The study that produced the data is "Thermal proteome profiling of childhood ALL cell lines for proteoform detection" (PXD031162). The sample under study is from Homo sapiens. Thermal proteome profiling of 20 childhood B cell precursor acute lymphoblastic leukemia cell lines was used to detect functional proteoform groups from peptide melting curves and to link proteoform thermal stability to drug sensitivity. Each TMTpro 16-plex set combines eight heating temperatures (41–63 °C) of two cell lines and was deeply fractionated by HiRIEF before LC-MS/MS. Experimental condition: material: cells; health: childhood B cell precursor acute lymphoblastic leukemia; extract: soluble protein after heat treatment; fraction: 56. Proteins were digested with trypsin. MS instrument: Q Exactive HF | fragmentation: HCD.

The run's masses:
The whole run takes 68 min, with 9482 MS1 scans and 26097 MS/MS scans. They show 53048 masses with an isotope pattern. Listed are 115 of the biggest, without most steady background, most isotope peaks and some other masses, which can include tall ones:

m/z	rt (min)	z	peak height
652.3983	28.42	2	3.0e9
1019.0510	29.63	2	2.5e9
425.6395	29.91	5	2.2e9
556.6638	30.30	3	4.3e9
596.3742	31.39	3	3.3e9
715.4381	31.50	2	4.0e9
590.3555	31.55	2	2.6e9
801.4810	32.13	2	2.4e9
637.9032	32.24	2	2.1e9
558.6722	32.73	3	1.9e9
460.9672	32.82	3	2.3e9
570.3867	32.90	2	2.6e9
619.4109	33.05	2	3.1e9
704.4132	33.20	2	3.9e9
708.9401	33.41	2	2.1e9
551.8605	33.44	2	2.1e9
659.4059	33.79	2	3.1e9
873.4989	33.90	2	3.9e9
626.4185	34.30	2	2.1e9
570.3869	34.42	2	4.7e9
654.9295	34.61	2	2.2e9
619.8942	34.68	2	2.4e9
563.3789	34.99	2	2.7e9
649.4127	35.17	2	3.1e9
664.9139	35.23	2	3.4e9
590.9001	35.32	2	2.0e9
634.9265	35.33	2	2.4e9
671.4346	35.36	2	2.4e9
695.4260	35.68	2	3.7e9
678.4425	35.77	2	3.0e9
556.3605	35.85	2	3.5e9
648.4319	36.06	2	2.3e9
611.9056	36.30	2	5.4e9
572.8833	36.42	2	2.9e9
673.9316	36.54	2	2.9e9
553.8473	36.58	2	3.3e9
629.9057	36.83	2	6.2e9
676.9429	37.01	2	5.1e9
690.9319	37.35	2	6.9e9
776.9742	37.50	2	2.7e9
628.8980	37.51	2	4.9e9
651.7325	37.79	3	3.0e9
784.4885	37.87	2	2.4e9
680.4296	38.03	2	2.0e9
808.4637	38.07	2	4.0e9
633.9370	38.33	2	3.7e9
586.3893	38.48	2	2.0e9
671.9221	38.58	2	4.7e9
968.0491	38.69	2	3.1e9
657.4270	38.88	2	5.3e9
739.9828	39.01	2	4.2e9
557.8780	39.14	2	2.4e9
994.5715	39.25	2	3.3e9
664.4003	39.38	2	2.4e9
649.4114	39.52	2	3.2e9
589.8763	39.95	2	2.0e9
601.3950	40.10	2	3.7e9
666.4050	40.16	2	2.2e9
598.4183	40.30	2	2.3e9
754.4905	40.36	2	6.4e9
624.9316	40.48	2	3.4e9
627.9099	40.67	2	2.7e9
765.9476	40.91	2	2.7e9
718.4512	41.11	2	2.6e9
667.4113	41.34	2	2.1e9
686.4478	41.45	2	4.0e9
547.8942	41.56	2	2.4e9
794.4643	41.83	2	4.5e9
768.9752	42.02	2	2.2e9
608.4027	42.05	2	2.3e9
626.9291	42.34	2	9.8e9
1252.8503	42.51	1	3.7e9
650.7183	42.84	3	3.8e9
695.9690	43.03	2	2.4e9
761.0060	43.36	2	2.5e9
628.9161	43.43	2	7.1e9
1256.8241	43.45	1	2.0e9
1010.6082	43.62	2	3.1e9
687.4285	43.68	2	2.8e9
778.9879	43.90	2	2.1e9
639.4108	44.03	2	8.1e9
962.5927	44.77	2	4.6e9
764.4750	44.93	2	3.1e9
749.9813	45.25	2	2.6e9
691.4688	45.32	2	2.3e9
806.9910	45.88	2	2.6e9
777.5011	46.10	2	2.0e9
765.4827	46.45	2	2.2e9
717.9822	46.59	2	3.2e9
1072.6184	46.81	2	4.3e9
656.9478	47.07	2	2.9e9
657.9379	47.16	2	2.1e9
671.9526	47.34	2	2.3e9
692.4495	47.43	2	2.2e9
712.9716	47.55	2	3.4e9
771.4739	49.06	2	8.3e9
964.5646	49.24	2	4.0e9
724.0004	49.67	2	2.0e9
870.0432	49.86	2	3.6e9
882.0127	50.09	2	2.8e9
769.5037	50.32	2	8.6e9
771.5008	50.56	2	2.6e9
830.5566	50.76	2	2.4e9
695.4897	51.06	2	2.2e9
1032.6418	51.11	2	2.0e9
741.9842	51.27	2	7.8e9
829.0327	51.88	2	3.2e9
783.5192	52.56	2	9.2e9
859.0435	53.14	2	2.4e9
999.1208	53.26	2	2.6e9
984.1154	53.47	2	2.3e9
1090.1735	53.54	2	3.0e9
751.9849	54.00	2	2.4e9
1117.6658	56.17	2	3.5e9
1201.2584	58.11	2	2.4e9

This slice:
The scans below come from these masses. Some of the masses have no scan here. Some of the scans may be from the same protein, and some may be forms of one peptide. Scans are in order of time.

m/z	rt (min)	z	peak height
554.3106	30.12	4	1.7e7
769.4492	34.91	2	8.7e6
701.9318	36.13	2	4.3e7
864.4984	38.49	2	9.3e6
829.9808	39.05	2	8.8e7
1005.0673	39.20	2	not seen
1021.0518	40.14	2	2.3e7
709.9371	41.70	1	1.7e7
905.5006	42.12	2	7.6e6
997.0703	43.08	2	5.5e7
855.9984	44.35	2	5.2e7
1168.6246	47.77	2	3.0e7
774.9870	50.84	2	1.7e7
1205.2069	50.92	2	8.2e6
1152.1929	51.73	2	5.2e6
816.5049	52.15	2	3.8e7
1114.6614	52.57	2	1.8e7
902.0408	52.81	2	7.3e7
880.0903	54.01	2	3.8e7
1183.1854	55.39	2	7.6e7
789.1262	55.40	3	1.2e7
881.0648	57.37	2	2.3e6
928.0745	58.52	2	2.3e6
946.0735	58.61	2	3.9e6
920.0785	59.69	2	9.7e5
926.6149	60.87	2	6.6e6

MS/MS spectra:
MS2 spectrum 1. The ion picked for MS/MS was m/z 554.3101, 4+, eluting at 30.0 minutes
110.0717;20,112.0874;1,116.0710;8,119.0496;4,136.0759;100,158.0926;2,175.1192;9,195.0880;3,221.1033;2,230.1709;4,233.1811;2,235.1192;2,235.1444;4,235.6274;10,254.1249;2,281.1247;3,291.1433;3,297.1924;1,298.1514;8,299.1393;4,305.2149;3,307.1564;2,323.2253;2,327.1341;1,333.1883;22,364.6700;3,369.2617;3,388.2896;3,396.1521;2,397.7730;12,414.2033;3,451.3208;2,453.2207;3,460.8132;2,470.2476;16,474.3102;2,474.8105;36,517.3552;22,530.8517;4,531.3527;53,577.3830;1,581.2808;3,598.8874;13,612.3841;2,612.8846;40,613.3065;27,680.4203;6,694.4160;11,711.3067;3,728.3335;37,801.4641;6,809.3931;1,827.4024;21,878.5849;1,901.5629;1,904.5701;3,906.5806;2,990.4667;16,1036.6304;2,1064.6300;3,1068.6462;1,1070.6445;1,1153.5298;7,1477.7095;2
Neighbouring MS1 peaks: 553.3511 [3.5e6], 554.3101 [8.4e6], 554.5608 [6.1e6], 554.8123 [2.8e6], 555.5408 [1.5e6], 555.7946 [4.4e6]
Fragment annotation:
175.1192,y1
333.1883,y3
470.2476,y4
235.6274,y4++
613.3065,y5
307.1564,y5++
728.3335,y6
364.6700,y6++
827.4024,y7
414.2033,y7++
990.4667,y8
1153.5298,y9
1477.7095,y13
369.2617,b1++
397.7730,b2++
474.8105,b4++
531.3527,b5++
612.8846,b6++
694.4160,b7++
801.4641,b9++
158.0926,y1-NH3
453.2207,y4-NH3
298.1514,y5-H2O++
711.3067,y6-NH3
809.3931,y7-H2O
195.0880,internal HG
281.1247,internal E[+14.0157]H
299.1393,internal YY-CO
327.1341,internal YY
396.1521,internal DE[+14.0157]H
110.0717,Imm-H
112.0874,Imm-R-NH3
136.0759,Imm-Y
305.2149,whole tag
Putative IDs:
#1 [+304.2071]-K[+304.2071]GPGLYYVDE[+14.0157]HGTR, probability 0.90

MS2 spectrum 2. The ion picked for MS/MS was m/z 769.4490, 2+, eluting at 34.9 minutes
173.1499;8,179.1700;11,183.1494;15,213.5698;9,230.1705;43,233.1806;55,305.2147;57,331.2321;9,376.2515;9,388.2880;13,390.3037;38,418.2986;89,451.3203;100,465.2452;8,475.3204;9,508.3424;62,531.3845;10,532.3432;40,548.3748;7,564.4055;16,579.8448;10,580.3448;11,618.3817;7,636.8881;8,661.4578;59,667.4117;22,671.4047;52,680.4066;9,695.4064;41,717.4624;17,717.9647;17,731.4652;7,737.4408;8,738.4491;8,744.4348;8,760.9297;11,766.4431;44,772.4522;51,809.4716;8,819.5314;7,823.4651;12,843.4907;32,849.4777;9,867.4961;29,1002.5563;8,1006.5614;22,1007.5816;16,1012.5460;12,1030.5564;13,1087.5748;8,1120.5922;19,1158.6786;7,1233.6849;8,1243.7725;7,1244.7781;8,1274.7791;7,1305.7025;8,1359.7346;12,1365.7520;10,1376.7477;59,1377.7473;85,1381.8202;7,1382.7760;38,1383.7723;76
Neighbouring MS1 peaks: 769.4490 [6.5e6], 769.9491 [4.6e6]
Fragment annotation:
451.3203,y1
508.3424,y2
671.4047,y3
772.4522,y4
843.4907,y5
1006.5614,y6
1120.5922,y7
418.2986,b1
532.3432,b2
695.4064,b3
766.4431,b4
867.4961,b5
1030.5564,b6
1087.5748,b7
849.4777,b5-H2O
1012.5460,b6-H2O
390.3037,a1
667.4117,a3
738.4491,a4
1002.5563,a6
760.9297,parent-NH3++
305.2147,whole tag
Putative IDs:
#1 [+304.2071]-LNYATYGK[+304.2071], probability 0.99

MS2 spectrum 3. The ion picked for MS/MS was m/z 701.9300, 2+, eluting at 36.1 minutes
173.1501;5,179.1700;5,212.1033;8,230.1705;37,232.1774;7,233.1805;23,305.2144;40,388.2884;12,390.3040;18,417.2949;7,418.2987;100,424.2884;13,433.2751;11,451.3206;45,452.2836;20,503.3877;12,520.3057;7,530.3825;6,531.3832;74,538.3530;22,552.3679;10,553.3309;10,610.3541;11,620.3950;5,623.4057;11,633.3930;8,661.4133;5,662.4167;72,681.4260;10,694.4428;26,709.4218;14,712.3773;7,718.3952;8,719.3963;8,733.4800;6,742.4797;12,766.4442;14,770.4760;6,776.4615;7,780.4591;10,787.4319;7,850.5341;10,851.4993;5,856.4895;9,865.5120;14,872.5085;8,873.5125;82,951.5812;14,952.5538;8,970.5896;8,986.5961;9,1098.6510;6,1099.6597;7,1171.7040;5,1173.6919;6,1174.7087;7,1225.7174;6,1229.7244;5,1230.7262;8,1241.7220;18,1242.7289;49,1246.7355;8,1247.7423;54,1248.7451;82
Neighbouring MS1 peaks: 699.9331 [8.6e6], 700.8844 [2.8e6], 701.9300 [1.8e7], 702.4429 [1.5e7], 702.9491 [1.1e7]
Fragment annotation:
451.3206,y1
538.3530,y2
694.4428,y4
850.5341,y6
951.5812,y7
452.2836,b1
553.3309,b2
610.3541,b3
709.4218,b4
766.4442,b5
865.5120,b6
620.3950,y3-NH3
424.2884,a1
681.4260,a4
305.2144,whole tag
Putative IDs:
#1 [+304.2071]-FTGVGVSK[+304.2071], probability 0.99

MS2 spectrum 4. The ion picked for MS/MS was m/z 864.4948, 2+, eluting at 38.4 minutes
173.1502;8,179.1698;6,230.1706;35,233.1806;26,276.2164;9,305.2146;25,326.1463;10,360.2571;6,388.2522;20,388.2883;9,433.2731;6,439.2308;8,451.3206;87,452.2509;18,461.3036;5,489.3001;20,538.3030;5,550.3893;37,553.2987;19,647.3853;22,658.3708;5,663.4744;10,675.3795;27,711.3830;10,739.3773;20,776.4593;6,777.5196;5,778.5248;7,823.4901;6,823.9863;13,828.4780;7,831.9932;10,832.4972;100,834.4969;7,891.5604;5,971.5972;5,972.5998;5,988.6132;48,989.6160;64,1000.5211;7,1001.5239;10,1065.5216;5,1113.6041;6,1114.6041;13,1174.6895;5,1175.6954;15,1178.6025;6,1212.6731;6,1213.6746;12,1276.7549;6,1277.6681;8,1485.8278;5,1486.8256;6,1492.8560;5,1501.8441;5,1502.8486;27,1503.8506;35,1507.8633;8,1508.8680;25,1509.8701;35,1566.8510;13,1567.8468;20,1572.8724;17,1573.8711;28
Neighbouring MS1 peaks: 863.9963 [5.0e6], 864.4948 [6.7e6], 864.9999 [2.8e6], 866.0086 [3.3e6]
Fragment annotation:
451.3206,y1
550.3893,y2
663.4744,y3
777.5196,y4
891.5604,y5
988.6132,y6
1174.6895,y7
452.2509,b1
553.2987,b2
739.3773,b3
489.3001,b2-CH4SO
675.3795,b3-CH4SO
1000.5211,b6-CH4SO
1113.6041,b7-CH4SO
1212.6731,b8-CH4SO
711.3830,a3
831.9932,parent-CH4SO++
326.1463,internal PNN
439.2308,internal PNNI
538.3030,internal PNNIV
305.2146,whole tag
778.5248,y4 13C
832.4972,parent-CH4SO++ 13C
989.6160,y6 13C
1001.5239,b6-CH4SO 13C
1114.6041,b7-CH4SO 13C
1175.6954,y7 13C
1213.6746,b8-CH4SO 13C
Putative IDs:
#1 [+304.2071]-M[+15.9949]TWPNNIVK[+304.2071] with an M+1 precursor, probability 0.99

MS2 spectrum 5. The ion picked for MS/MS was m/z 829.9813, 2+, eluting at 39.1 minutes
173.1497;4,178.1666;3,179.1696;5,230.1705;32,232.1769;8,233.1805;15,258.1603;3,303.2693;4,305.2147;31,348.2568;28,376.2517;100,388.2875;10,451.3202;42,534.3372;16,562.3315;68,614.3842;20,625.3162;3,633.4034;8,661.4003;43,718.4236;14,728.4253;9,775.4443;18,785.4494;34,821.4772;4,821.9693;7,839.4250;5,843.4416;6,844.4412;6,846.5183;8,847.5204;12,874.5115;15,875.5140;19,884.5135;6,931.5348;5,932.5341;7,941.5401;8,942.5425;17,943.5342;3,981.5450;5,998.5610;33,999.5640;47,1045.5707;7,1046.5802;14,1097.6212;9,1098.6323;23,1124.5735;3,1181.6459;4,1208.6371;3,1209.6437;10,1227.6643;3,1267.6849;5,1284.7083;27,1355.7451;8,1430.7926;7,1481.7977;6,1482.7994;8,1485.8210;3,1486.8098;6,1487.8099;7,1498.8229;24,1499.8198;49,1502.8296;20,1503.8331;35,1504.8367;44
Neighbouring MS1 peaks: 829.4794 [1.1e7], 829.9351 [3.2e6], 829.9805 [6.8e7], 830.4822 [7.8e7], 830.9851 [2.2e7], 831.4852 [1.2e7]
Fragment annotation:
451.3202,y1
614.3842,y2
728.4253,y3
785.4494,y4
884.5135,y5
941.5401,y6
998.5610,y7
1097.6212,y8
376.2517,b1
562.3315,b2
661.4003,b3
718.4236,b4
775.4443,b5
874.5115,b6
931.5348,b7
1045.5707,b8
1208.6371,b9
348.2568,a1
534.3372,a2
633.4034,a3
846.5183,a6
305.2147,whole tag
Putative IDs:
#1 [+304.2071]-AWVGGVGNYK[+304.2071], probability 0.99

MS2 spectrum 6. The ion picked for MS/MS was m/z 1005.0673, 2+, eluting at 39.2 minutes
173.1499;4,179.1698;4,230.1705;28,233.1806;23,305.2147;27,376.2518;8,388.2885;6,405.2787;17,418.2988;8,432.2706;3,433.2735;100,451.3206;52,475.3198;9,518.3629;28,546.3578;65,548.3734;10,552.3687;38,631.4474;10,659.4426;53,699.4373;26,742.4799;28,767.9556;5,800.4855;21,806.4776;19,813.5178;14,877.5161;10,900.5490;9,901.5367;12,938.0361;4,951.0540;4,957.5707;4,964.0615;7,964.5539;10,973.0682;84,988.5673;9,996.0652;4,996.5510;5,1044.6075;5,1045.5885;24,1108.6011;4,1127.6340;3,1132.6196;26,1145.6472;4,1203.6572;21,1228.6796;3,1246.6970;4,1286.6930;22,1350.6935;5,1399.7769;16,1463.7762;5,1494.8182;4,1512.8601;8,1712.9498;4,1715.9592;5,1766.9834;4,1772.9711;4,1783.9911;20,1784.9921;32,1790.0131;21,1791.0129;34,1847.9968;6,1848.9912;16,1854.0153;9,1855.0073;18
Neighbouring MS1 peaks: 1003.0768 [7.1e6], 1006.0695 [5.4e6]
Fragment annotation:
451.3206,y1
552.3687,y2
699.4373,y3
800.4855,y4
901.5367,y5
988.5673,y6
1045.5885,y7
1132.6196,y8
1203.6572,y9
1350.6935,y10
1463.7762,y11
433.2735,b1
546.3578,b2
659.4426,b3
806.4776,b4
877.5161,b5
964.5539,b6
1108.6011,b8
1286.6930,y10-CH4SO
1399.7769,y11-CH4SO
1512.8601,y12-CH4SO
742.4799,b4-CH4SO
813.5178,b5-CH4SO
900.5490,b6-CH4SO
957.5707,b7-CH4SO
1044.6075,b8-CH4SO
1145.6472,b9-CH4SO
1246.6970,b10-CH4SO
1494.8182,b12-CH4SO
405.2787,a1
518.3629,a2
631.4474,a3
973.0682,parent-CH4SO++
996.0652,parent-H2O++
996.5510,parent-NH3++
305.2147,whole tag
Putative IDs:
#1 [+304.2071]-QILM[+15.9949]ASGSTTFTK[+304.2071], probability 0.99

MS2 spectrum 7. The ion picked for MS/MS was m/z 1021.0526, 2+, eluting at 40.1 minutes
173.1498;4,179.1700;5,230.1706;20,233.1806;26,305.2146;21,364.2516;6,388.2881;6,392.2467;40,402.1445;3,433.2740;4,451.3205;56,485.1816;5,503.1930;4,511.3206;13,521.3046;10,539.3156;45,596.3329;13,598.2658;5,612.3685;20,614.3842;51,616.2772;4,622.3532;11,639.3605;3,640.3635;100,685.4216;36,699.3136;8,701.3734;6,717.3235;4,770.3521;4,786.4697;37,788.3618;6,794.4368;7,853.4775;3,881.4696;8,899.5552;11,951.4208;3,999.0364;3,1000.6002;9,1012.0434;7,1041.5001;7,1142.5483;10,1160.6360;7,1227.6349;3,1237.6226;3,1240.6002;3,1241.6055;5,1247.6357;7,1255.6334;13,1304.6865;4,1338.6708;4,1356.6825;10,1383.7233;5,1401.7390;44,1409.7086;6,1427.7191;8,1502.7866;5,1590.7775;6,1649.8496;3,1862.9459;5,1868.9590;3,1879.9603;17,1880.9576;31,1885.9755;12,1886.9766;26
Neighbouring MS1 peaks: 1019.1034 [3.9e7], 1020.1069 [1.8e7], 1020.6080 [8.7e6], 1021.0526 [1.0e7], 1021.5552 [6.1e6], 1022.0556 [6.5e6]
Fragment annotation:
451.3205,y1
614.3842,y2
685.4216,y3
786.4697,y4
899.5552,y5
1000.6002,y6
1160.6360,y7
1304.6865,y9
1401.7390,y10
701.3734,y10++
1502.7866,y11
1649.8496,y12
392.2467,b1
539.3156,b2
640.3635,b3
794.4368,b5
881.4696,b6
1041.5001,b7
1142.5483,b8
1255.6334,b9
1356.6825,b10
1427.7191,b11
1590.7775,b12
1383.7233,y10-H2O
521.3046,b2-H2O
622.3532,b3-H2O
1237.6226,b9-H2O
1338.6708,b10-H2O
1409.7086,b11-H2O
364.2516,a1
511.3206,a2
612.3685,a3
853.4775,a6
1227.6349,a9
1012.0434,parent-H2O++
402.1445,internal PGSC[+57.0215]
503.1930,internal PGSC[+57.0215]T
616.2772,internal PGSC[+57.0215]TL
305.2146,whole tag
Putative IDs:
#1 [+304.2071]-SFTPGSC[+57.0215]TLTAYK[+304.2071], probability 0.99

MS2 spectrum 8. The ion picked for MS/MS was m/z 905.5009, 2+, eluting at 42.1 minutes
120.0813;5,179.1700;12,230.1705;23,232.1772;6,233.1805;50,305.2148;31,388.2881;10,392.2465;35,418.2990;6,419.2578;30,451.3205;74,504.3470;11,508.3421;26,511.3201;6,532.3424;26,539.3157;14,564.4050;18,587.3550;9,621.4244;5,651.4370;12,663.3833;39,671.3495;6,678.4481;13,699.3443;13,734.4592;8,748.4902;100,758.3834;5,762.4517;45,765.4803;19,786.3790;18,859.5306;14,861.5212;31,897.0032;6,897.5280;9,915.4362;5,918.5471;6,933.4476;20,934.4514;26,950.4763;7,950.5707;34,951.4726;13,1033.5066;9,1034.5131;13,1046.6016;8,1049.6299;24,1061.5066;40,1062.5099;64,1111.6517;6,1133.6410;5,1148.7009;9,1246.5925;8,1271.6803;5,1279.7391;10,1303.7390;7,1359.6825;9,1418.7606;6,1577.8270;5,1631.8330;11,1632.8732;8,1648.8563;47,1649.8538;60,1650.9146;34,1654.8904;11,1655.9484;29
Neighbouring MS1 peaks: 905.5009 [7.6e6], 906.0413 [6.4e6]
Fragment annotation:
451.3205,y1
564.4050,y2
651.4370,y3
748.4902,y4
392.2465,b1
539.3157,b2
699.3443,b3
786.3790,b4
933.4476,b5
1061.5066,b6
915.4362,b5-H2O
511.3201,a2
671.3495,a3
758.3834,a4
1033.5066,a6
120.0813,Imm-F
305.2148,whole tag
934.4514,b5 13C
1034.5131,a6 13C
1062.5099,b6 13C
Putative IDs:
#1 [+304.2071]-SFC[+57.0215]SFQPSLK[+304.2071] with an M+1 precursor, probability 0.99

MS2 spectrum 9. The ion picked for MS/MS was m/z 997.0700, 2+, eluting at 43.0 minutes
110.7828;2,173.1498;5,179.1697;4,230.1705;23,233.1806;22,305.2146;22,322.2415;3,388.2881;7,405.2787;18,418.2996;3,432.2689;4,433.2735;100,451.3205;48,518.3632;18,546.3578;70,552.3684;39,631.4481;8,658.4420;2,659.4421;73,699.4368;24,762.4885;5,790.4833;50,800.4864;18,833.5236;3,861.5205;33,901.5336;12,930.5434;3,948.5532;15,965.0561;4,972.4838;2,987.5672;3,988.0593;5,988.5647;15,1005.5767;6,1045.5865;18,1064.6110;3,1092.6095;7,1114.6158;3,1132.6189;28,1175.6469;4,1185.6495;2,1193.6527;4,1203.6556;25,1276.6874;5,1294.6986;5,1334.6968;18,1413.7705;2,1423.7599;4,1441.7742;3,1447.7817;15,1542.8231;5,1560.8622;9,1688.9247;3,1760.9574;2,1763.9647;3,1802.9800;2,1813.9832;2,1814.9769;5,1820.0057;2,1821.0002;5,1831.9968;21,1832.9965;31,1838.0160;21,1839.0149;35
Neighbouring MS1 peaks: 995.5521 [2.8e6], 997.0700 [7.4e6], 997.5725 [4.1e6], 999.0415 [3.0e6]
Relative to scan 6, the neutral mass is about 15.99 Da lighter. The peaks in common include scan 6's y2, y3, y4, y5, y6, y7, y8 and y9. Shifted by that mass: scan 6's b4 to 790.4833, b5 to 861.5205, b6 to 948.5532, b8 to 1092.6095, y10 to 1334.6968.
Fragment annotation:
451.3205,y1
552.3684,y2
699.4368,y3
800.4864,y4
901.5336,y5
988.5647,y6
1045.5865,y7
1132.6189,y8
1203.6556,y9
1334.6968,y10
1447.7817,y11
1560.8622,y12
433.2735,b1
546.3578,b2
659.4421,b3
790.4833,b4
861.5205,b5
948.5532,b6
1005.5767,b7
1092.6095,b8
1193.6527,b9
1294.6986,b10
1441.7742,b11
1542.8231,b12
1114.6158,y8-H2O
1185.6495,y9-H2O
930.5434,b6-H2O
987.5672,b7-H2O
1175.6469,b9-H2O
1276.6874,b10-H2O
1423.7599,b11-H2O
405.2787,a1
518.3632,a2
631.4481,a3
762.4885,a4
833.5236,a5
1064.6110,a8
1413.7705,a11
988.0593,parent-H2O++
305.2146,whole tag
Putative IDs:
#1 [+304.2071]-QILMASGSTTFTK[+304.2071], probability 0.99

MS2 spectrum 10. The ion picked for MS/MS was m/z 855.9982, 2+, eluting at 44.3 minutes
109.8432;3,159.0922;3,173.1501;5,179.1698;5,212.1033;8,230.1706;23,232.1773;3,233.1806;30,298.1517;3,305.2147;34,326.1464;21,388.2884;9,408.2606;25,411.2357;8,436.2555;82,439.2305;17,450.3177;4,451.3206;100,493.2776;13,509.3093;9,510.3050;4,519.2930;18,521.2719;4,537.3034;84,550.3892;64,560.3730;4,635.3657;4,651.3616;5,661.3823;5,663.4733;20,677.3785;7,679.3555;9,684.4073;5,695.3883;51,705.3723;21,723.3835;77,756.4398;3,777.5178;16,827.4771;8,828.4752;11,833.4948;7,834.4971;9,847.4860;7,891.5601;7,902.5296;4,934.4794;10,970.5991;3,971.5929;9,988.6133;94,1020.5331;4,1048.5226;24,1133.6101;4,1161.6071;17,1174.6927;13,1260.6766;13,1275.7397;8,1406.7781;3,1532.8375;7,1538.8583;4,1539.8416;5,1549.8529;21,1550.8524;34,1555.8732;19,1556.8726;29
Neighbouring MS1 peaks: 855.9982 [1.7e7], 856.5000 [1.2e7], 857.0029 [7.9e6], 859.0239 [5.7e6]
Fragment annotation:
451.3206,y1
550.3892,y2
663.4733,y3
777.5178,y4
891.5601,y5
988.6133,y6
1174.6927,y7
1275.7397,y8
436.2555,b1
537.3034,b2
723.3835,b3
934.4794,b5
1048.5226,b6
1161.6071,b7
1260.6766,b8
971.5929,y6-NH3
519.2930,b2-H2O
705.3723,b3-H2O
408.2606,a1
509.3093,a2
695.3883,a3
1020.5331,a6
1133.6101,a7
847.4860,parent-NH3++
212.1033,internal PN
326.1464,internal PNN
439.2305,internal PNNI
159.0922,Imm-W
305.2147,whole tag
Putative IDs:
#1 [+304.2071]-MTWPNNIVK[+304.2071], probability 0.99

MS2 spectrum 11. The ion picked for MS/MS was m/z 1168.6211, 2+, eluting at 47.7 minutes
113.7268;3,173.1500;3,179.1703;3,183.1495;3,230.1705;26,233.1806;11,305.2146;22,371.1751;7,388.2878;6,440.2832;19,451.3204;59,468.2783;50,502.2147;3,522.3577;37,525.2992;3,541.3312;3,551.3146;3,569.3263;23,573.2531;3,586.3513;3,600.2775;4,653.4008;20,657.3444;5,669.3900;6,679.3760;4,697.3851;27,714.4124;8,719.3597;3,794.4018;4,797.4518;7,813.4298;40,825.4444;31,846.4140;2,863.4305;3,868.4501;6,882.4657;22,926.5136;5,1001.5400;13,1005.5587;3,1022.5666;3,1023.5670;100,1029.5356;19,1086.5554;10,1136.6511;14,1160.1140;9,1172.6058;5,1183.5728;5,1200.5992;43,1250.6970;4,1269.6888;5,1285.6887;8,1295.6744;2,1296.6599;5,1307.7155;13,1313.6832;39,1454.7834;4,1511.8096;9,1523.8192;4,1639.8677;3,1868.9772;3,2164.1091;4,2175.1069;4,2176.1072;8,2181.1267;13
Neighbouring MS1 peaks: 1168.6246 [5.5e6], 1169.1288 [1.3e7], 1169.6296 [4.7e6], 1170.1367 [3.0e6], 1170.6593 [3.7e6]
Fragment annotation:
451.3204,y1
522.3577,y2
653.4008,y3
813.4298,y4
926.5136,y5
1023.5670,y6
1136.6511,y7
1250.6970,y8
1307.7155,y9
1454.7834,y10
1511.8096,y11
1639.8677,y12
1868.9772,y14
468.2783,b1
569.3263,b2
697.3851,b3
825.4444,b4
882.4657,b5
1029.5356,b6
1086.5554,b7
1200.5992,b8
1313.6832,b9
1523.8192,b11
551.3146,b2-H2O
679.3760,b3-H2O
1183.5728,b8-NH3
1295.6744,b9-H2O
1296.6599,b9-NH3
440.2832,a1
541.3312,a2
669.3900,a3
797.4518,a4
1001.5400,a6
1172.6058,a8
1285.6887,a9
1160.1140,parent-NH3++
371.1751,internal PIC[+57.0215]
502.2147,internal PIC[+57.0215]M
573.2531,internal PIC[+57.0215]MA
305.2146,whole tag
Putative IDs:
#1 [+304.2071]-YTQQGFGNLPIC[+57.0215]MAK[+304.2071], probability 0.99

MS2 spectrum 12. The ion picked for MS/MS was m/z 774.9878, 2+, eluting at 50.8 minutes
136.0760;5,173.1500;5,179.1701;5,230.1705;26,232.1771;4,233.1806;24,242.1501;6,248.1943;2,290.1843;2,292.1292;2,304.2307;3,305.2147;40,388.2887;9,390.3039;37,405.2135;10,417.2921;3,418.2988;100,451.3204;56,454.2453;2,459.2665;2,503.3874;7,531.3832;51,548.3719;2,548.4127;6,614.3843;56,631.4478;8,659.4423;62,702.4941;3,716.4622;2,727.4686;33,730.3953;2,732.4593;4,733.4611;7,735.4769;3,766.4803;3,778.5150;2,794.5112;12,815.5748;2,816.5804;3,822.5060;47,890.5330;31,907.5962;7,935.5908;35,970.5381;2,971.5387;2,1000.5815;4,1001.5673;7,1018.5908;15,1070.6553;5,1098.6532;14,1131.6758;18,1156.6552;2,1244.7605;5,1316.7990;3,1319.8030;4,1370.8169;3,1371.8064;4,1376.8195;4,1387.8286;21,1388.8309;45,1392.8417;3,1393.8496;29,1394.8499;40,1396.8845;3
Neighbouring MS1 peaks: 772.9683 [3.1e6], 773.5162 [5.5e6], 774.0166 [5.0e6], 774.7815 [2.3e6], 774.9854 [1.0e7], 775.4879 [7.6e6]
Fragment annotation:
451.3204,y1
614.3843,y2
727.4686,y3
890.5330,y4
1018.5908,y5
1131.6758,y6
418.2988,b1
531.3832,b2
659.4423,b3
822.5060,b4
935.5908,b5
1098.6532,b6
1001.5673,y5-NH3
390.3039,a1
503.3874,a2
631.4478,a3
794.5112,a4
907.5962,a5
1070.6553,a6
766.4803,parent-NH3++
242.1501,internal LQ
292.1292,internal QY
405.2135,internal LQY
136.0760,Imm-Y
305.2147,whole tag
Putative IDs:
#1 [+304.2071]-LLQYLYK[+304.2071], probability 0.99

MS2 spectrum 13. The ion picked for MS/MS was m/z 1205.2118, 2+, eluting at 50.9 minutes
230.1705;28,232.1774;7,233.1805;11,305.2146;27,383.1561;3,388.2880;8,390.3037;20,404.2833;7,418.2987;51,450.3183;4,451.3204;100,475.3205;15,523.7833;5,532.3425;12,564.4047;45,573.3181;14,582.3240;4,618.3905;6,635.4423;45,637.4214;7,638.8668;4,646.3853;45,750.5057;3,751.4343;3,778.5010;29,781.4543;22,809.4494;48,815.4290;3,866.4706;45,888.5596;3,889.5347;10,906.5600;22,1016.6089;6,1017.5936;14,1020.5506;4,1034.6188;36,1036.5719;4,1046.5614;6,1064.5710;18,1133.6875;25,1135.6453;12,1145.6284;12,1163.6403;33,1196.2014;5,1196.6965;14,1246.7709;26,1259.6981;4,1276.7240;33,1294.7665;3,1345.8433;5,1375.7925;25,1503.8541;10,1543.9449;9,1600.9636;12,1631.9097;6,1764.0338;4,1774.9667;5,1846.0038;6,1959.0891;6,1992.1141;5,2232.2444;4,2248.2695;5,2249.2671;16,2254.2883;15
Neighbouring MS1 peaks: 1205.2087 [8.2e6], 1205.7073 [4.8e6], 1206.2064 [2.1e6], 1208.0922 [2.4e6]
Fragment annotation:
451.3204,y1
564.4047,y2
635.4423,y3
778.5010,y4
906.5600,y5
1034.6188,y6
1133.6875,y7
1246.7709,y8
1345.8433,y9
1543.9449,y11
1600.9636,y12
1764.0338,y13
1992.1141,y16
418.2987,b1
475.3205,b2
532.3425,b3
646.3853,b4
809.4494,b5
866.4706,b6
1064.5710,b8
1163.6403,b9
1276.7240,b10
1375.7925,b11
1503.8541,b12
1631.9097,b13
1774.9667,b14
1846.0038,b15
1959.0891,b16
889.5347,y5-NH3
1016.6089,y6-H2O
1017.5936,y6-NH3
1046.5614,b8-H2O
1145.6284,b9-H2O
1259.6981,b10-NH3
390.3037,a1
618.3905,a4
781.4543,a5
1036.5719,a8
1135.6453,a9
1196.2014,parent-H2O++
1196.6965,parent-NH3++
305.2146,whole tag
Putative IDs:
#1 [+304.2071]-LGGNYGPTVLVQQE[+14.0157]ALK[+304.2071], probability 0.90

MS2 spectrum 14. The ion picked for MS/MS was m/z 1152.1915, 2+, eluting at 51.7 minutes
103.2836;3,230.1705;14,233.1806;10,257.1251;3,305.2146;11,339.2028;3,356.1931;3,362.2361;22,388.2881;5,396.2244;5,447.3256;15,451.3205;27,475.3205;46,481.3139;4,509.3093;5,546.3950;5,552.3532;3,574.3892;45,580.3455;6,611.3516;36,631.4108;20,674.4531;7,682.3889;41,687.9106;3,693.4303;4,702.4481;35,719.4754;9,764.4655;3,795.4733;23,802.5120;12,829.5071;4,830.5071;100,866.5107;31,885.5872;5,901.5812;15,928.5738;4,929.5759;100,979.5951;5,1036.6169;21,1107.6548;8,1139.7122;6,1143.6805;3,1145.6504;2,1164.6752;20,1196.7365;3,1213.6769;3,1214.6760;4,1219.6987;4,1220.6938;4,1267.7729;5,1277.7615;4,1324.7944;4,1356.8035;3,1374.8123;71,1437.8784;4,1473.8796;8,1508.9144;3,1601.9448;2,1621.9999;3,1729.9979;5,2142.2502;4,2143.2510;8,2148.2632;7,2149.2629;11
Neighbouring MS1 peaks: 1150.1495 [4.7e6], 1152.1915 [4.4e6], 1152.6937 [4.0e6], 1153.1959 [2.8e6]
Fragment annotation:
451.3205,y1
611.3516,y2
682.3889,y3
795.4733,y4
866.5107,y5
979.5951,y6
1036.6169,y7
1107.6548,y8
1164.6752,y9
1277.7615,y10
1374.8123,y11
687.9106,y11++
1473.8796,y12
1601.9448,y13
1729.9979,y15
362.2361,b1
475.3205,b2
574.3892,b3
631.4108,b4
702.4481,b5
830.5071,b6
929.5759,b7
1139.7122,b9
1196.7365,b10
1267.7729,b11
1324.7944,b12
1437.8784,b13
1508.9144,b14
1621.9999,b15
447.3256,a2
546.3950,a3
674.4531,a5
802.5120,a6
901.5812,a7
1143.6805,parent-NH3++
257.1251,internal GAQ
339.2028,internal PLGA
356.1931,internal VGAQ
396.2244,internal AQVP
509.3093,internal PLGAGI
305.2146,whole tag
Putative IDs:
#1 [+304.2071]-GIVGAQVPLGAGIALAC[+57.0215]K[+304.2071], probability 0.99

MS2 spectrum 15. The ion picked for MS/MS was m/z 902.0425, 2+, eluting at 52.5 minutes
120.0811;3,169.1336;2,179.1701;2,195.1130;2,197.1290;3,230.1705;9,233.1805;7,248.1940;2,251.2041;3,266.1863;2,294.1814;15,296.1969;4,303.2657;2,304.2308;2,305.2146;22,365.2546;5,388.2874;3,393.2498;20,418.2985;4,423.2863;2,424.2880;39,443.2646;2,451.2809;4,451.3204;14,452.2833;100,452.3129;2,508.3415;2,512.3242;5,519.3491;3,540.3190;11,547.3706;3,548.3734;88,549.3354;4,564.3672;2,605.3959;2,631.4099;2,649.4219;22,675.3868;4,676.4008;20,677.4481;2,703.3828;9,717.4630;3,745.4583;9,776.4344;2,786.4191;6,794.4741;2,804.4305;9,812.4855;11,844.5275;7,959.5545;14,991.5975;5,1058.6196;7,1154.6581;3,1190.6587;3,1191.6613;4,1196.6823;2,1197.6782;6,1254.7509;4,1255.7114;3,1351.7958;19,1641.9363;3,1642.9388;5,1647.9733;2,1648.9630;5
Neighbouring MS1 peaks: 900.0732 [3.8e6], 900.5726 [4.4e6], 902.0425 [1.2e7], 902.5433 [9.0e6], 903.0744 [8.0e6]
Fragment annotation:
451.3204,y1
548.3734,y2
649.4219,y3
812.4855,y4
959.5545,y5
1058.6196,y6
1254.7509,y8
1351.7958,y9
676.4008,y9++
452.2833,b1
549.3354,b2
745.4583,b4
844.5275,b5
991.5975,b6
1154.6581,b7
1255.7114,b8
631.4099,y3-H2O
794.4741,y4-H2O
424.2880,a1
717.4630,a4
169.1336,internal PV-CO
195.1130,internal PP
197.1290,internal PV
294.1814,internal PPV
296.1969,internal PVV
393.2498,internal PPVV
443.2646,internal PVVF
540.3190,internal PPVVF
703.3828,internal PPVVFY
120.0811,Imm-F
305.2146,whole tag
Putative IDs:
#1 [+304.2071]-FPPVVFYTPK[+304.2071], probability 0.99

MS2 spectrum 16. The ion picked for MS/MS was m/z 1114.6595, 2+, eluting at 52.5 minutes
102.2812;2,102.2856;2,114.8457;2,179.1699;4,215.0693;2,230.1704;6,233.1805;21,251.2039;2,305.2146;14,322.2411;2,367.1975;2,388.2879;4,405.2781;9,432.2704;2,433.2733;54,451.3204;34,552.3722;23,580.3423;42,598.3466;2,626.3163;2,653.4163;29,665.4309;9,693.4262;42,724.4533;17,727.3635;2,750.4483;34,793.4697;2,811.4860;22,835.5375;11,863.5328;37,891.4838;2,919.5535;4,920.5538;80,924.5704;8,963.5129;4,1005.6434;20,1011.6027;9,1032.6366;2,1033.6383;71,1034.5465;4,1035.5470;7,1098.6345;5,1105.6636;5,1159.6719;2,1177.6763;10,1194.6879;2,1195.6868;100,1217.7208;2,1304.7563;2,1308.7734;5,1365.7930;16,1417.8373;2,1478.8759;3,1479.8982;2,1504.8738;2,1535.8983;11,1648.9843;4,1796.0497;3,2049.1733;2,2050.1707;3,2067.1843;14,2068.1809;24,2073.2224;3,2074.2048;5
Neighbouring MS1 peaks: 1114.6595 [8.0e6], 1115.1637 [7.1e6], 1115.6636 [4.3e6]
Fragment annotation:
451.3204,y1
552.3722,y2
653.4163,y3
724.4533,y4
811.4860,y5
924.5704,y6
1011.6027,y7
1098.6345,y8
1195.6868,y9
598.3466,y9++
1308.7734,y10
1365.7930,y11
1478.8759,y12
1535.8983,y13
1648.9843,y14
1796.0497,y15
433.2733,b1
580.3423,b2
693.4262,b3
750.4483,b4
863.5328,b5
920.5538,b6
1033.6383,b7
1217.7208,b9
1304.7563,b10
1417.8373,b11
1504.8738,b12
793.4697,y5-H2O
1177.6763,y9-H2O
405.2781,a1
665.4309,a3
835.5375,a5
1005.6434,a7
1105.6636,parent-H2O++
305.2146,whole tag
Putative IDs:
#1 [+304.2071]-QFLGLGIPSSLSATTK[+304.2071], probability 0.99

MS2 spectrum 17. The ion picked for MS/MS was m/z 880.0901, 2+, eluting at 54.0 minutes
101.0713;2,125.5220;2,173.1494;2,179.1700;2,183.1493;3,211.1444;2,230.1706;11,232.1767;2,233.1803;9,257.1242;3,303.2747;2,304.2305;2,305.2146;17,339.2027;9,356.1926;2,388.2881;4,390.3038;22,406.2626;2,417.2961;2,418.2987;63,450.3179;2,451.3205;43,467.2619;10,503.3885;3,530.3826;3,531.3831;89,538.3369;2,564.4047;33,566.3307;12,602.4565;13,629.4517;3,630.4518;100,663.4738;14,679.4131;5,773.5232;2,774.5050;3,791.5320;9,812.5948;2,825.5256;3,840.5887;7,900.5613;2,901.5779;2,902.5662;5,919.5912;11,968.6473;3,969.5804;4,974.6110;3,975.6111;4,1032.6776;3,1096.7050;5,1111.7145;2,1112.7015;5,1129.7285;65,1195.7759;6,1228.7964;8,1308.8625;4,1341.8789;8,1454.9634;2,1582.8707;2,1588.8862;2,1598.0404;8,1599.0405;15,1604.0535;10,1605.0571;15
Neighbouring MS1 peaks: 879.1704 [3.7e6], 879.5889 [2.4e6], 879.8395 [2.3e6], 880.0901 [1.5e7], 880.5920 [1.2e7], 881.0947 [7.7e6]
Fragment annotation:
451.3205,y1
564.4047,y2
663.4738,y3
791.5320,y4
919.5912,y5
1032.6776,y6
1129.7285,y7
1228.7964,y8
1341.8789,y9
418.2987,b1
531.3831,b2
630.4518,b3
840.5887,b5
968.6473,b6
1096.7050,b7
1195.7759,b8
1308.8625,b9
773.5232,y4-H2O
774.5050,y4-NH3
902.5662,y5-NH3
1112.7015,y7-NH3
390.3038,a1
503.3885,a2
602.4565,a3
812.5948,a5
183.1493,internal PI-CO
211.1444,internal PI
257.1242,internal QQ
339.2027,internal PIQ
356.1926,internal QQV
467.2619,internal PIQQ
566.3307,internal PIQQV
679.4131,internal PIQQVL
101.0713,Imm-Q
305.2146,whole tag
Putative IDs:
#1 [+304.2071]-ILVPIQQVLK[+304.2071], probability 0.99

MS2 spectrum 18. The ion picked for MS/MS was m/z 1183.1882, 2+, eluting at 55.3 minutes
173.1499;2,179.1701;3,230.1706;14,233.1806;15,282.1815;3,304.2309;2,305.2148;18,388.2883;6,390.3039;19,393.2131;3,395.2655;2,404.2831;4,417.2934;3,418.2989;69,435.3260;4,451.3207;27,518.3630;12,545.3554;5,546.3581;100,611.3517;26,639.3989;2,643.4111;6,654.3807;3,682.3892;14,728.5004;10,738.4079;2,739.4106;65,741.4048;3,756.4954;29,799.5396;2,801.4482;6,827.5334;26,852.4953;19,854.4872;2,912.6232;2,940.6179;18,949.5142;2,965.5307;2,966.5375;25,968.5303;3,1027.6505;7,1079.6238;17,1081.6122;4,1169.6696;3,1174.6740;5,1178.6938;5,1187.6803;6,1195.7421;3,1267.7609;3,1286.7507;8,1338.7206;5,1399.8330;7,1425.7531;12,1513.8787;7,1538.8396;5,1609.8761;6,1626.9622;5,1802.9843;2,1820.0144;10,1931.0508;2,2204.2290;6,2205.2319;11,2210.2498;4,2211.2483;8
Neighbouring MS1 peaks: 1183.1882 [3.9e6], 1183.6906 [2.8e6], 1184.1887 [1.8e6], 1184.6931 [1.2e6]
Fragment annotation:
451.3207,y1
611.3517,y2
682.3892,y3
739.4106,y4
852.4953,y5
966.5375,y6
1079.6238,y7
1178.6938,y8
1338.7206,y9
1425.7531,y10
1538.8396,y11
1609.8761,y12
1820.0144,y14
418.2989,b1
546.3581,b2
643.4111,b3
756.4954,b4
827.5334,b5
940.6179,b6
1027.6505,b7
1187.6803,b8
1286.7507,b9
1399.8330,b10
1513.8787,b11
1626.9622,b12
949.5142,y6-NH3
1802.9843,y14-NH3
1931.0508,y15-NH3
965.5307,y15-H2O++
1169.6696,b8-H2O
390.3039,a1
518.3630,a2
728.5004,a4
799.5396,a5
912.6232,a6
1174.6740,parent-NH3++
282.1815,internal PIA
395.2655,internal PIAL
305.2148,whole tag
Putative IDs:
#1 [+304.2071]-LQPIALSC[+57.0215]VLNIGAC[+57.0215]K[+304.2071], probability 0.99

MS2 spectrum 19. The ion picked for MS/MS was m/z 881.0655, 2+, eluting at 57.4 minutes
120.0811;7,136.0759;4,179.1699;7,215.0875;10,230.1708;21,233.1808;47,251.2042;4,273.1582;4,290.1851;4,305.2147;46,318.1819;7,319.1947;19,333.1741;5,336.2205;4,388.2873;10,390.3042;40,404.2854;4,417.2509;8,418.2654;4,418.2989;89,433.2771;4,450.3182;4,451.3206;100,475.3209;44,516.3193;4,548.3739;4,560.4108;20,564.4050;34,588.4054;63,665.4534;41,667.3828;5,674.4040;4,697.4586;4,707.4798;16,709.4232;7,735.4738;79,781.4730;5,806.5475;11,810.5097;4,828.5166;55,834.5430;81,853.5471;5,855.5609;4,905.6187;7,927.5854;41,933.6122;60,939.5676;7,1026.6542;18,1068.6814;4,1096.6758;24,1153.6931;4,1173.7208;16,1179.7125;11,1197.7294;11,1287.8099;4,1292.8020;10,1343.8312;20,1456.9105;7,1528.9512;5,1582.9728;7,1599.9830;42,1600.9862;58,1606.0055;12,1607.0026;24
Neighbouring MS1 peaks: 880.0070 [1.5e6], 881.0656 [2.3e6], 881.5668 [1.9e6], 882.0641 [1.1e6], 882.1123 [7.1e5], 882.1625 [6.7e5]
Fragment annotation:
451.3206,y1
564.4050,y2
665.4534,y3
828.5166,y4
927.5854,y5
1026.6542,y6
1173.7208,y7
1343.8312,y9
418.2989,b1
475.3209,b2
588.4054,b3
735.4738,b4
834.5430,b5
933.6122,b6
1096.6758,b7
1197.7294,b8
810.5097,y4-H2O
1179.7125,b8-H2O
1292.8020,b9-H2O
390.3042,a1
560.4108,a3
707.4798,a4
806.5475,a5
905.6187,a6
1068.6814,a7
318.1819,internal GLF
417.2509,internal GLFV
120.0811,Imm-F
136.0759,Imm-Y
305.2147,whole tag
Putative IDs:
#1 [+304.2071]-IGLFVVYTLK[+304.2071], probability 0.99

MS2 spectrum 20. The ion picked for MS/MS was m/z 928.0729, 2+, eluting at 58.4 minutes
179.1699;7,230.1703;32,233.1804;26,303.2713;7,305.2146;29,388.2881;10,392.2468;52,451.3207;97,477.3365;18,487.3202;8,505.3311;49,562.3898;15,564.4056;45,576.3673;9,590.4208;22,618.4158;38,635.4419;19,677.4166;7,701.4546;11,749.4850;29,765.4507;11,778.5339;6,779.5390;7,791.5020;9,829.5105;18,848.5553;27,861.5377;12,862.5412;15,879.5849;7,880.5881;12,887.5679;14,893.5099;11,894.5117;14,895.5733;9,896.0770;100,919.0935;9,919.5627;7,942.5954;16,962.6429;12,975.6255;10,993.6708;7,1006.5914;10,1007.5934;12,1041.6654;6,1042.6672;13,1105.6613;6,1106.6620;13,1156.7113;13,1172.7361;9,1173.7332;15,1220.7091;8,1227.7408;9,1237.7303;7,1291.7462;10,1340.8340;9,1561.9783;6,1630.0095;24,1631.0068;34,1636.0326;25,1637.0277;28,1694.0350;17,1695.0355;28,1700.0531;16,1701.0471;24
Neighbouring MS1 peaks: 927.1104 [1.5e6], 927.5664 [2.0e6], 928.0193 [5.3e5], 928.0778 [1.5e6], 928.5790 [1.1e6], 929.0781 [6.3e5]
Fragment annotation:
451.3207,y1
564.4056,y2
635.4419,y3
749.4850,y4
848.5553,y5
392.2468,b1
505.3311,b2
618.4158,b3
765.4507,b4
893.5099,b5
1006.5914,b6
1105.6613,b7
1172.7361,y8-CH4SO
487.3202,b2-H2O
701.4546,b4-CH4SO
829.5105,b5-CH4SO
942.5954,b6-CH4SO
1041.6654,b7-CH4SO
477.3365,a2
590.4208,a3
895.5733,parent-CH4SO++
305.2146,whole tag
894.5117,b5 13C
896.0770,parent-CH4SO++ 13C
1007.5934,b6 13C
1042.6672,b7-CH4SO 13C
1106.6620,b7 13C
1173.7332,y8-CH4SO 13C
Putative IDs:
#1 [+304.2071]-SIIM[+15.9949]QIVNALK[+304.2071] with an M+1 precursor, probability 0.99

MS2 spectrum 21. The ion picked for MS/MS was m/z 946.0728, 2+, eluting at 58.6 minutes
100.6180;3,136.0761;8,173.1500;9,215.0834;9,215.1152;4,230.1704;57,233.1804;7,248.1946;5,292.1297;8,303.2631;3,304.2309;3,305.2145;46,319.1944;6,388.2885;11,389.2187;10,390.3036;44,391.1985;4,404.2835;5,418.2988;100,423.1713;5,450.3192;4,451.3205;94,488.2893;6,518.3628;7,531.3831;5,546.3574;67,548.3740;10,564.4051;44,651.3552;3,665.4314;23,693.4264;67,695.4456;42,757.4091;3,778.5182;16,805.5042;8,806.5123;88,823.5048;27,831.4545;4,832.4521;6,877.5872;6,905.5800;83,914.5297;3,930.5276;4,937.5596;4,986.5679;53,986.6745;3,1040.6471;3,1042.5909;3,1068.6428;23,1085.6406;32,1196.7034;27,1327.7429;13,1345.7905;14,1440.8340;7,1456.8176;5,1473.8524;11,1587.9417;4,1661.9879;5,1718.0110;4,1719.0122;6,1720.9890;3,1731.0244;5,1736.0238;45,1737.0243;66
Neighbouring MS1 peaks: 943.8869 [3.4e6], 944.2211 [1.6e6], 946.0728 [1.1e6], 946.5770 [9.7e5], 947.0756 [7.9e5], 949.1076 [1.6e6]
Fragment annotation:
451.3205,y1
564.4051,y2
695.4456,y3
823.5048,y4
986.5679,y5
1085.6406,y6
1345.7905,y8
1473.8524,y9
418.2988,b1
546.3574,b2
693.4264,b3
806.5123,b4
905.5800,b5
1068.6428,b6
1196.7034,b7
1327.7429,b8
1440.8340,b9
1456.8176,y9-NH3
390.3036,a1
518.3628,a2
665.4314,a3
778.5182,a4
877.5872,a5
1040.6471,a6
937.5596,parent-NH3++
292.1297,internal YQ
389.2187,internal QFL
391.1985,internal VYQ
423.1713,internal YQM
488.2893,internal QFLV
136.0761,Imm-Y
305.2145,whole tag
Putative IDs:
#1 [+304.2071]-IQFLVYQMLK[+304.2071], probability 0.99

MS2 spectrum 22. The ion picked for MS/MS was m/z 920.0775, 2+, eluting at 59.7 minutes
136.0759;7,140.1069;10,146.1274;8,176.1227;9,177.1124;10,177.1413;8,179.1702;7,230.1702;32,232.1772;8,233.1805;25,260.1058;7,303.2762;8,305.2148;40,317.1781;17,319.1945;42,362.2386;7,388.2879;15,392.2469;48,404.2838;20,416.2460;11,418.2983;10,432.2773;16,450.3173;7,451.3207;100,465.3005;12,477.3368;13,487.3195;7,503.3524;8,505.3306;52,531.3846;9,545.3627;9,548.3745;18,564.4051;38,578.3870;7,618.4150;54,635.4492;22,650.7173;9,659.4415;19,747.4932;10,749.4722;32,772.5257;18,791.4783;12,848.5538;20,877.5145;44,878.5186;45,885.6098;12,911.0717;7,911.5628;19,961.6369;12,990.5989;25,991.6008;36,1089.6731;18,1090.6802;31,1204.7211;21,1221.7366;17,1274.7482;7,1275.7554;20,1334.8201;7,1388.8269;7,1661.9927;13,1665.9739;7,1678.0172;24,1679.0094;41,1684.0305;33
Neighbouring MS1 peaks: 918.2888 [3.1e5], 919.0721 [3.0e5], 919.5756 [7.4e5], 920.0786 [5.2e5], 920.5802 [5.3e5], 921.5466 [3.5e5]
Fragment annotation:
451.3207,y1
564.4051,y2
848.5538,y5
961.6369,y6
392.2469,b1
505.3306,b2
618.4150,b3
877.5145,b5
990.5989,b6
1089.6731,b7
1274.7482,b9
487.3195,b2-H2O
477.3368,a2
911.0717,parent-NH3++
305.2148,whole tag
878.5186,b5 13C
991.6008,b6 13C
1090.6802,b7 13C
1275.7554,b9 13C
Putative IDs:
#1 [+304.2071]-SIIMQIVNALK[+304.2071] with an M+1 precursor, probability 0.99

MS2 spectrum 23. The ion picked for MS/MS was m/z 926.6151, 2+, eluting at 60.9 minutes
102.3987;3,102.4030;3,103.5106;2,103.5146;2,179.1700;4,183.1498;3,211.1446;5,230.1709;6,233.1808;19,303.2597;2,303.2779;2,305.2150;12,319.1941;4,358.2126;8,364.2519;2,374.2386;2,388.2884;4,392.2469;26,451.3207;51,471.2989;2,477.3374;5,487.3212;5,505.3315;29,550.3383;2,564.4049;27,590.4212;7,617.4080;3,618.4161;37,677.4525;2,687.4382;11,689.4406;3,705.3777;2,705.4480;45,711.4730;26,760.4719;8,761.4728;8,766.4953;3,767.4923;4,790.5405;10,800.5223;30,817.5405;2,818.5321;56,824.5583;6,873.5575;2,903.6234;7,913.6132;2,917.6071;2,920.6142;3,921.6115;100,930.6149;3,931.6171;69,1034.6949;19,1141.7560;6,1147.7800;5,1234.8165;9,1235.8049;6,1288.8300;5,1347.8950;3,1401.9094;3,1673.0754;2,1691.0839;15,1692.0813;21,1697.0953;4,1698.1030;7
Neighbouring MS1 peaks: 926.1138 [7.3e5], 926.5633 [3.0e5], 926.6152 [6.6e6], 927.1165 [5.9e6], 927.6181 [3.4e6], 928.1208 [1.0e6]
Fragment annotation:
451.3207,y1
564.4049,y2
711.4730,y3
824.5583,y4
921.6115,y5
1034.6949,y6
1147.7800,y7
1234.8165,y8
1347.8950,y9
392.2469,b1
505.3315,b2
618.4161,b3
705.4480,b4
818.5321,b5
931.6171,b6
1141.7560,b8
1288.8300,b9
1401.9094,b10
487.3212,b2-H2O
687.4382,b4-H2O
800.5223,b5-H2O
913.6132,b6-H2O
364.2519,a1
477.3374,a2
590.4212,a3
677.4525,a4
790.5405,a5
903.6234,a6
917.6071,parent-H2O++
183.1498,internal LP-CO
211.1446,internal LP
358.2126,internal PLF
471.2989,internal LPLF
305.2150,whole tag
Putative IDs:
#1 [+304.2071]-SLLSLLPLFLK[+304.2071], probability 0.99

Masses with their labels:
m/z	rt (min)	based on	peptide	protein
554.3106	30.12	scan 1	[+304.2071]-K[+304.2071]GPGLYYVDE[+14.0157]HGTR	PSMB8
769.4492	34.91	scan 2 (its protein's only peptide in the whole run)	[+304.2071]-LNYATYGK[+304.2071]	TRNAU1AP (rests on one peptide)
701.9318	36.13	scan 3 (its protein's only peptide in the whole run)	[+304.2071]-FTGVGVSK[+304.2071]	TLK2 (rests on one peptide)
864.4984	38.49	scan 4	[+304.2071]-M[+15.9949]TWPNNIVK[+304.2071] with an M+1 precursor	ASH2L
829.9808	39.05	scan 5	[+304.2071]-AWVGGVGNYK[+304.2071]	BCAT2
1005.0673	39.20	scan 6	[+304.2071]-QILM[+15.9949]ASGSTTFTK[+304.2071]	PRPF8
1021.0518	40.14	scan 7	[+304.2071]-SFTPGSC[+57.0215]TLTAYK[+304.2071]	PRPF8
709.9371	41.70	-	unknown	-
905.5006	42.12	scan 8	[+304.2071]-SFC[+57.0215]SFQPSLK[+304.2071] with an M+1 precursor	WDFY4
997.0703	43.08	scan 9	[+304.2071]-QILMASGSTTFTK[+304.2071]	PRPF8
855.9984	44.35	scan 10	[+304.2071]-MTWPNNIVK[+304.2071]	ASH2L
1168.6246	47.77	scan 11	[+304.2071]-YTQQGFGNLPIC[+57.0215]MAK[+304.2071]	MTHFD1L
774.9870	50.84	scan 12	[+304.2071]-LLQYLYK[+304.2071]	HSPA13
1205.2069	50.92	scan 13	[+304.2071]-LGGNYGPTVLVQQE[+14.0157]ALK[+304.2071]	BCAT2
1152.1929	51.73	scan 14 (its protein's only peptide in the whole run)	[+304.2071]-GIVGAQVPLGAGIALAC[+57.0215]K[+304.2071]	PDHA1 (rests on one peptide)
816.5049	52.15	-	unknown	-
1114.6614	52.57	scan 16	[+304.2071]-QFLGLGIPSSLSATTK[+304.2071]	WDFY4
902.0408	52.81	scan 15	[+304.2071]-FPPVVFYTPK[+304.2071]	PRPF8
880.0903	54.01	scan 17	[+304.2071]-ILVPIQQVLK[+304.2071]	HSPA13
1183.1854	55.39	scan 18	[+304.2071]-LQPIALSC[+57.0215]VLNIGAC[+57.0215]K[+304.2071]	PPID
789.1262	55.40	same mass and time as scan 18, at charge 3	[+304.2071]-LQPIALSC[+57.0215]VLNIGAC[+57.0215]K[+304.2071]	PPID
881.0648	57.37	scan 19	[+304.2071]-IGLFVVYTLK[+304.2071]	WDFY4
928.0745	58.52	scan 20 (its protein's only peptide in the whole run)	[+304.2071]-SIIM[+15.9949]QIVNALK[+304.2071] with an M+1 precursor	TLK2 (rests on one peptide)
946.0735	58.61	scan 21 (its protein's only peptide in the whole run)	[+304.2071]-IQFLVYQMLK[+304.2071]	MAPK12 (rests on one peptide)
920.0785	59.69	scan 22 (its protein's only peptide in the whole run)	[+304.2071]-SIIMQIVNALK[+304.2071] with an M+1 precursor	TLK2 (rests on one peptide)
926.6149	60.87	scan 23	[+304.2071]-SLLSLLPLFLK[+304.2071]	WDFY4

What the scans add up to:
- Scans 3, 20 and 22: 2 peptides of Serine/threonine-protein kinase tousled-like 2 (TLK2, Q86UE8). These scans cover residues 20-27 and 569-579 of its 772 residues.
- Scans 5 and 13: 2 peptides of Branched-chain-amino-acid aminotransferase, mitochondrial (BCAT2, O15382). These scans cover residues 220-246 of its 392 residues.
- Scans 6, 7, 9 and 15: 3 peptides of Pre-mRNA-processing-splicing factor 8 (PRPF8, Q6P2Q9). These scans cover residues 1246-1258, 1311-1320 and 2217-2229 of its 2335 residues.
- Scans 8, 16, 19 and 23: 4 peptides of WD repeat- and FYVE domain-containing protein 4 (WDFY4, Q6ZS81). These scans cover residues 68-78, 924-939, 1550-1559 and 2508-2517 of its 3184 residues.
- Scans 12 and 17: 2 peptides of Heat shock 70 kDa protein 13 (HSPA13, P48723). These scans cover residues 263-269 and 381-390 of its 471 residues.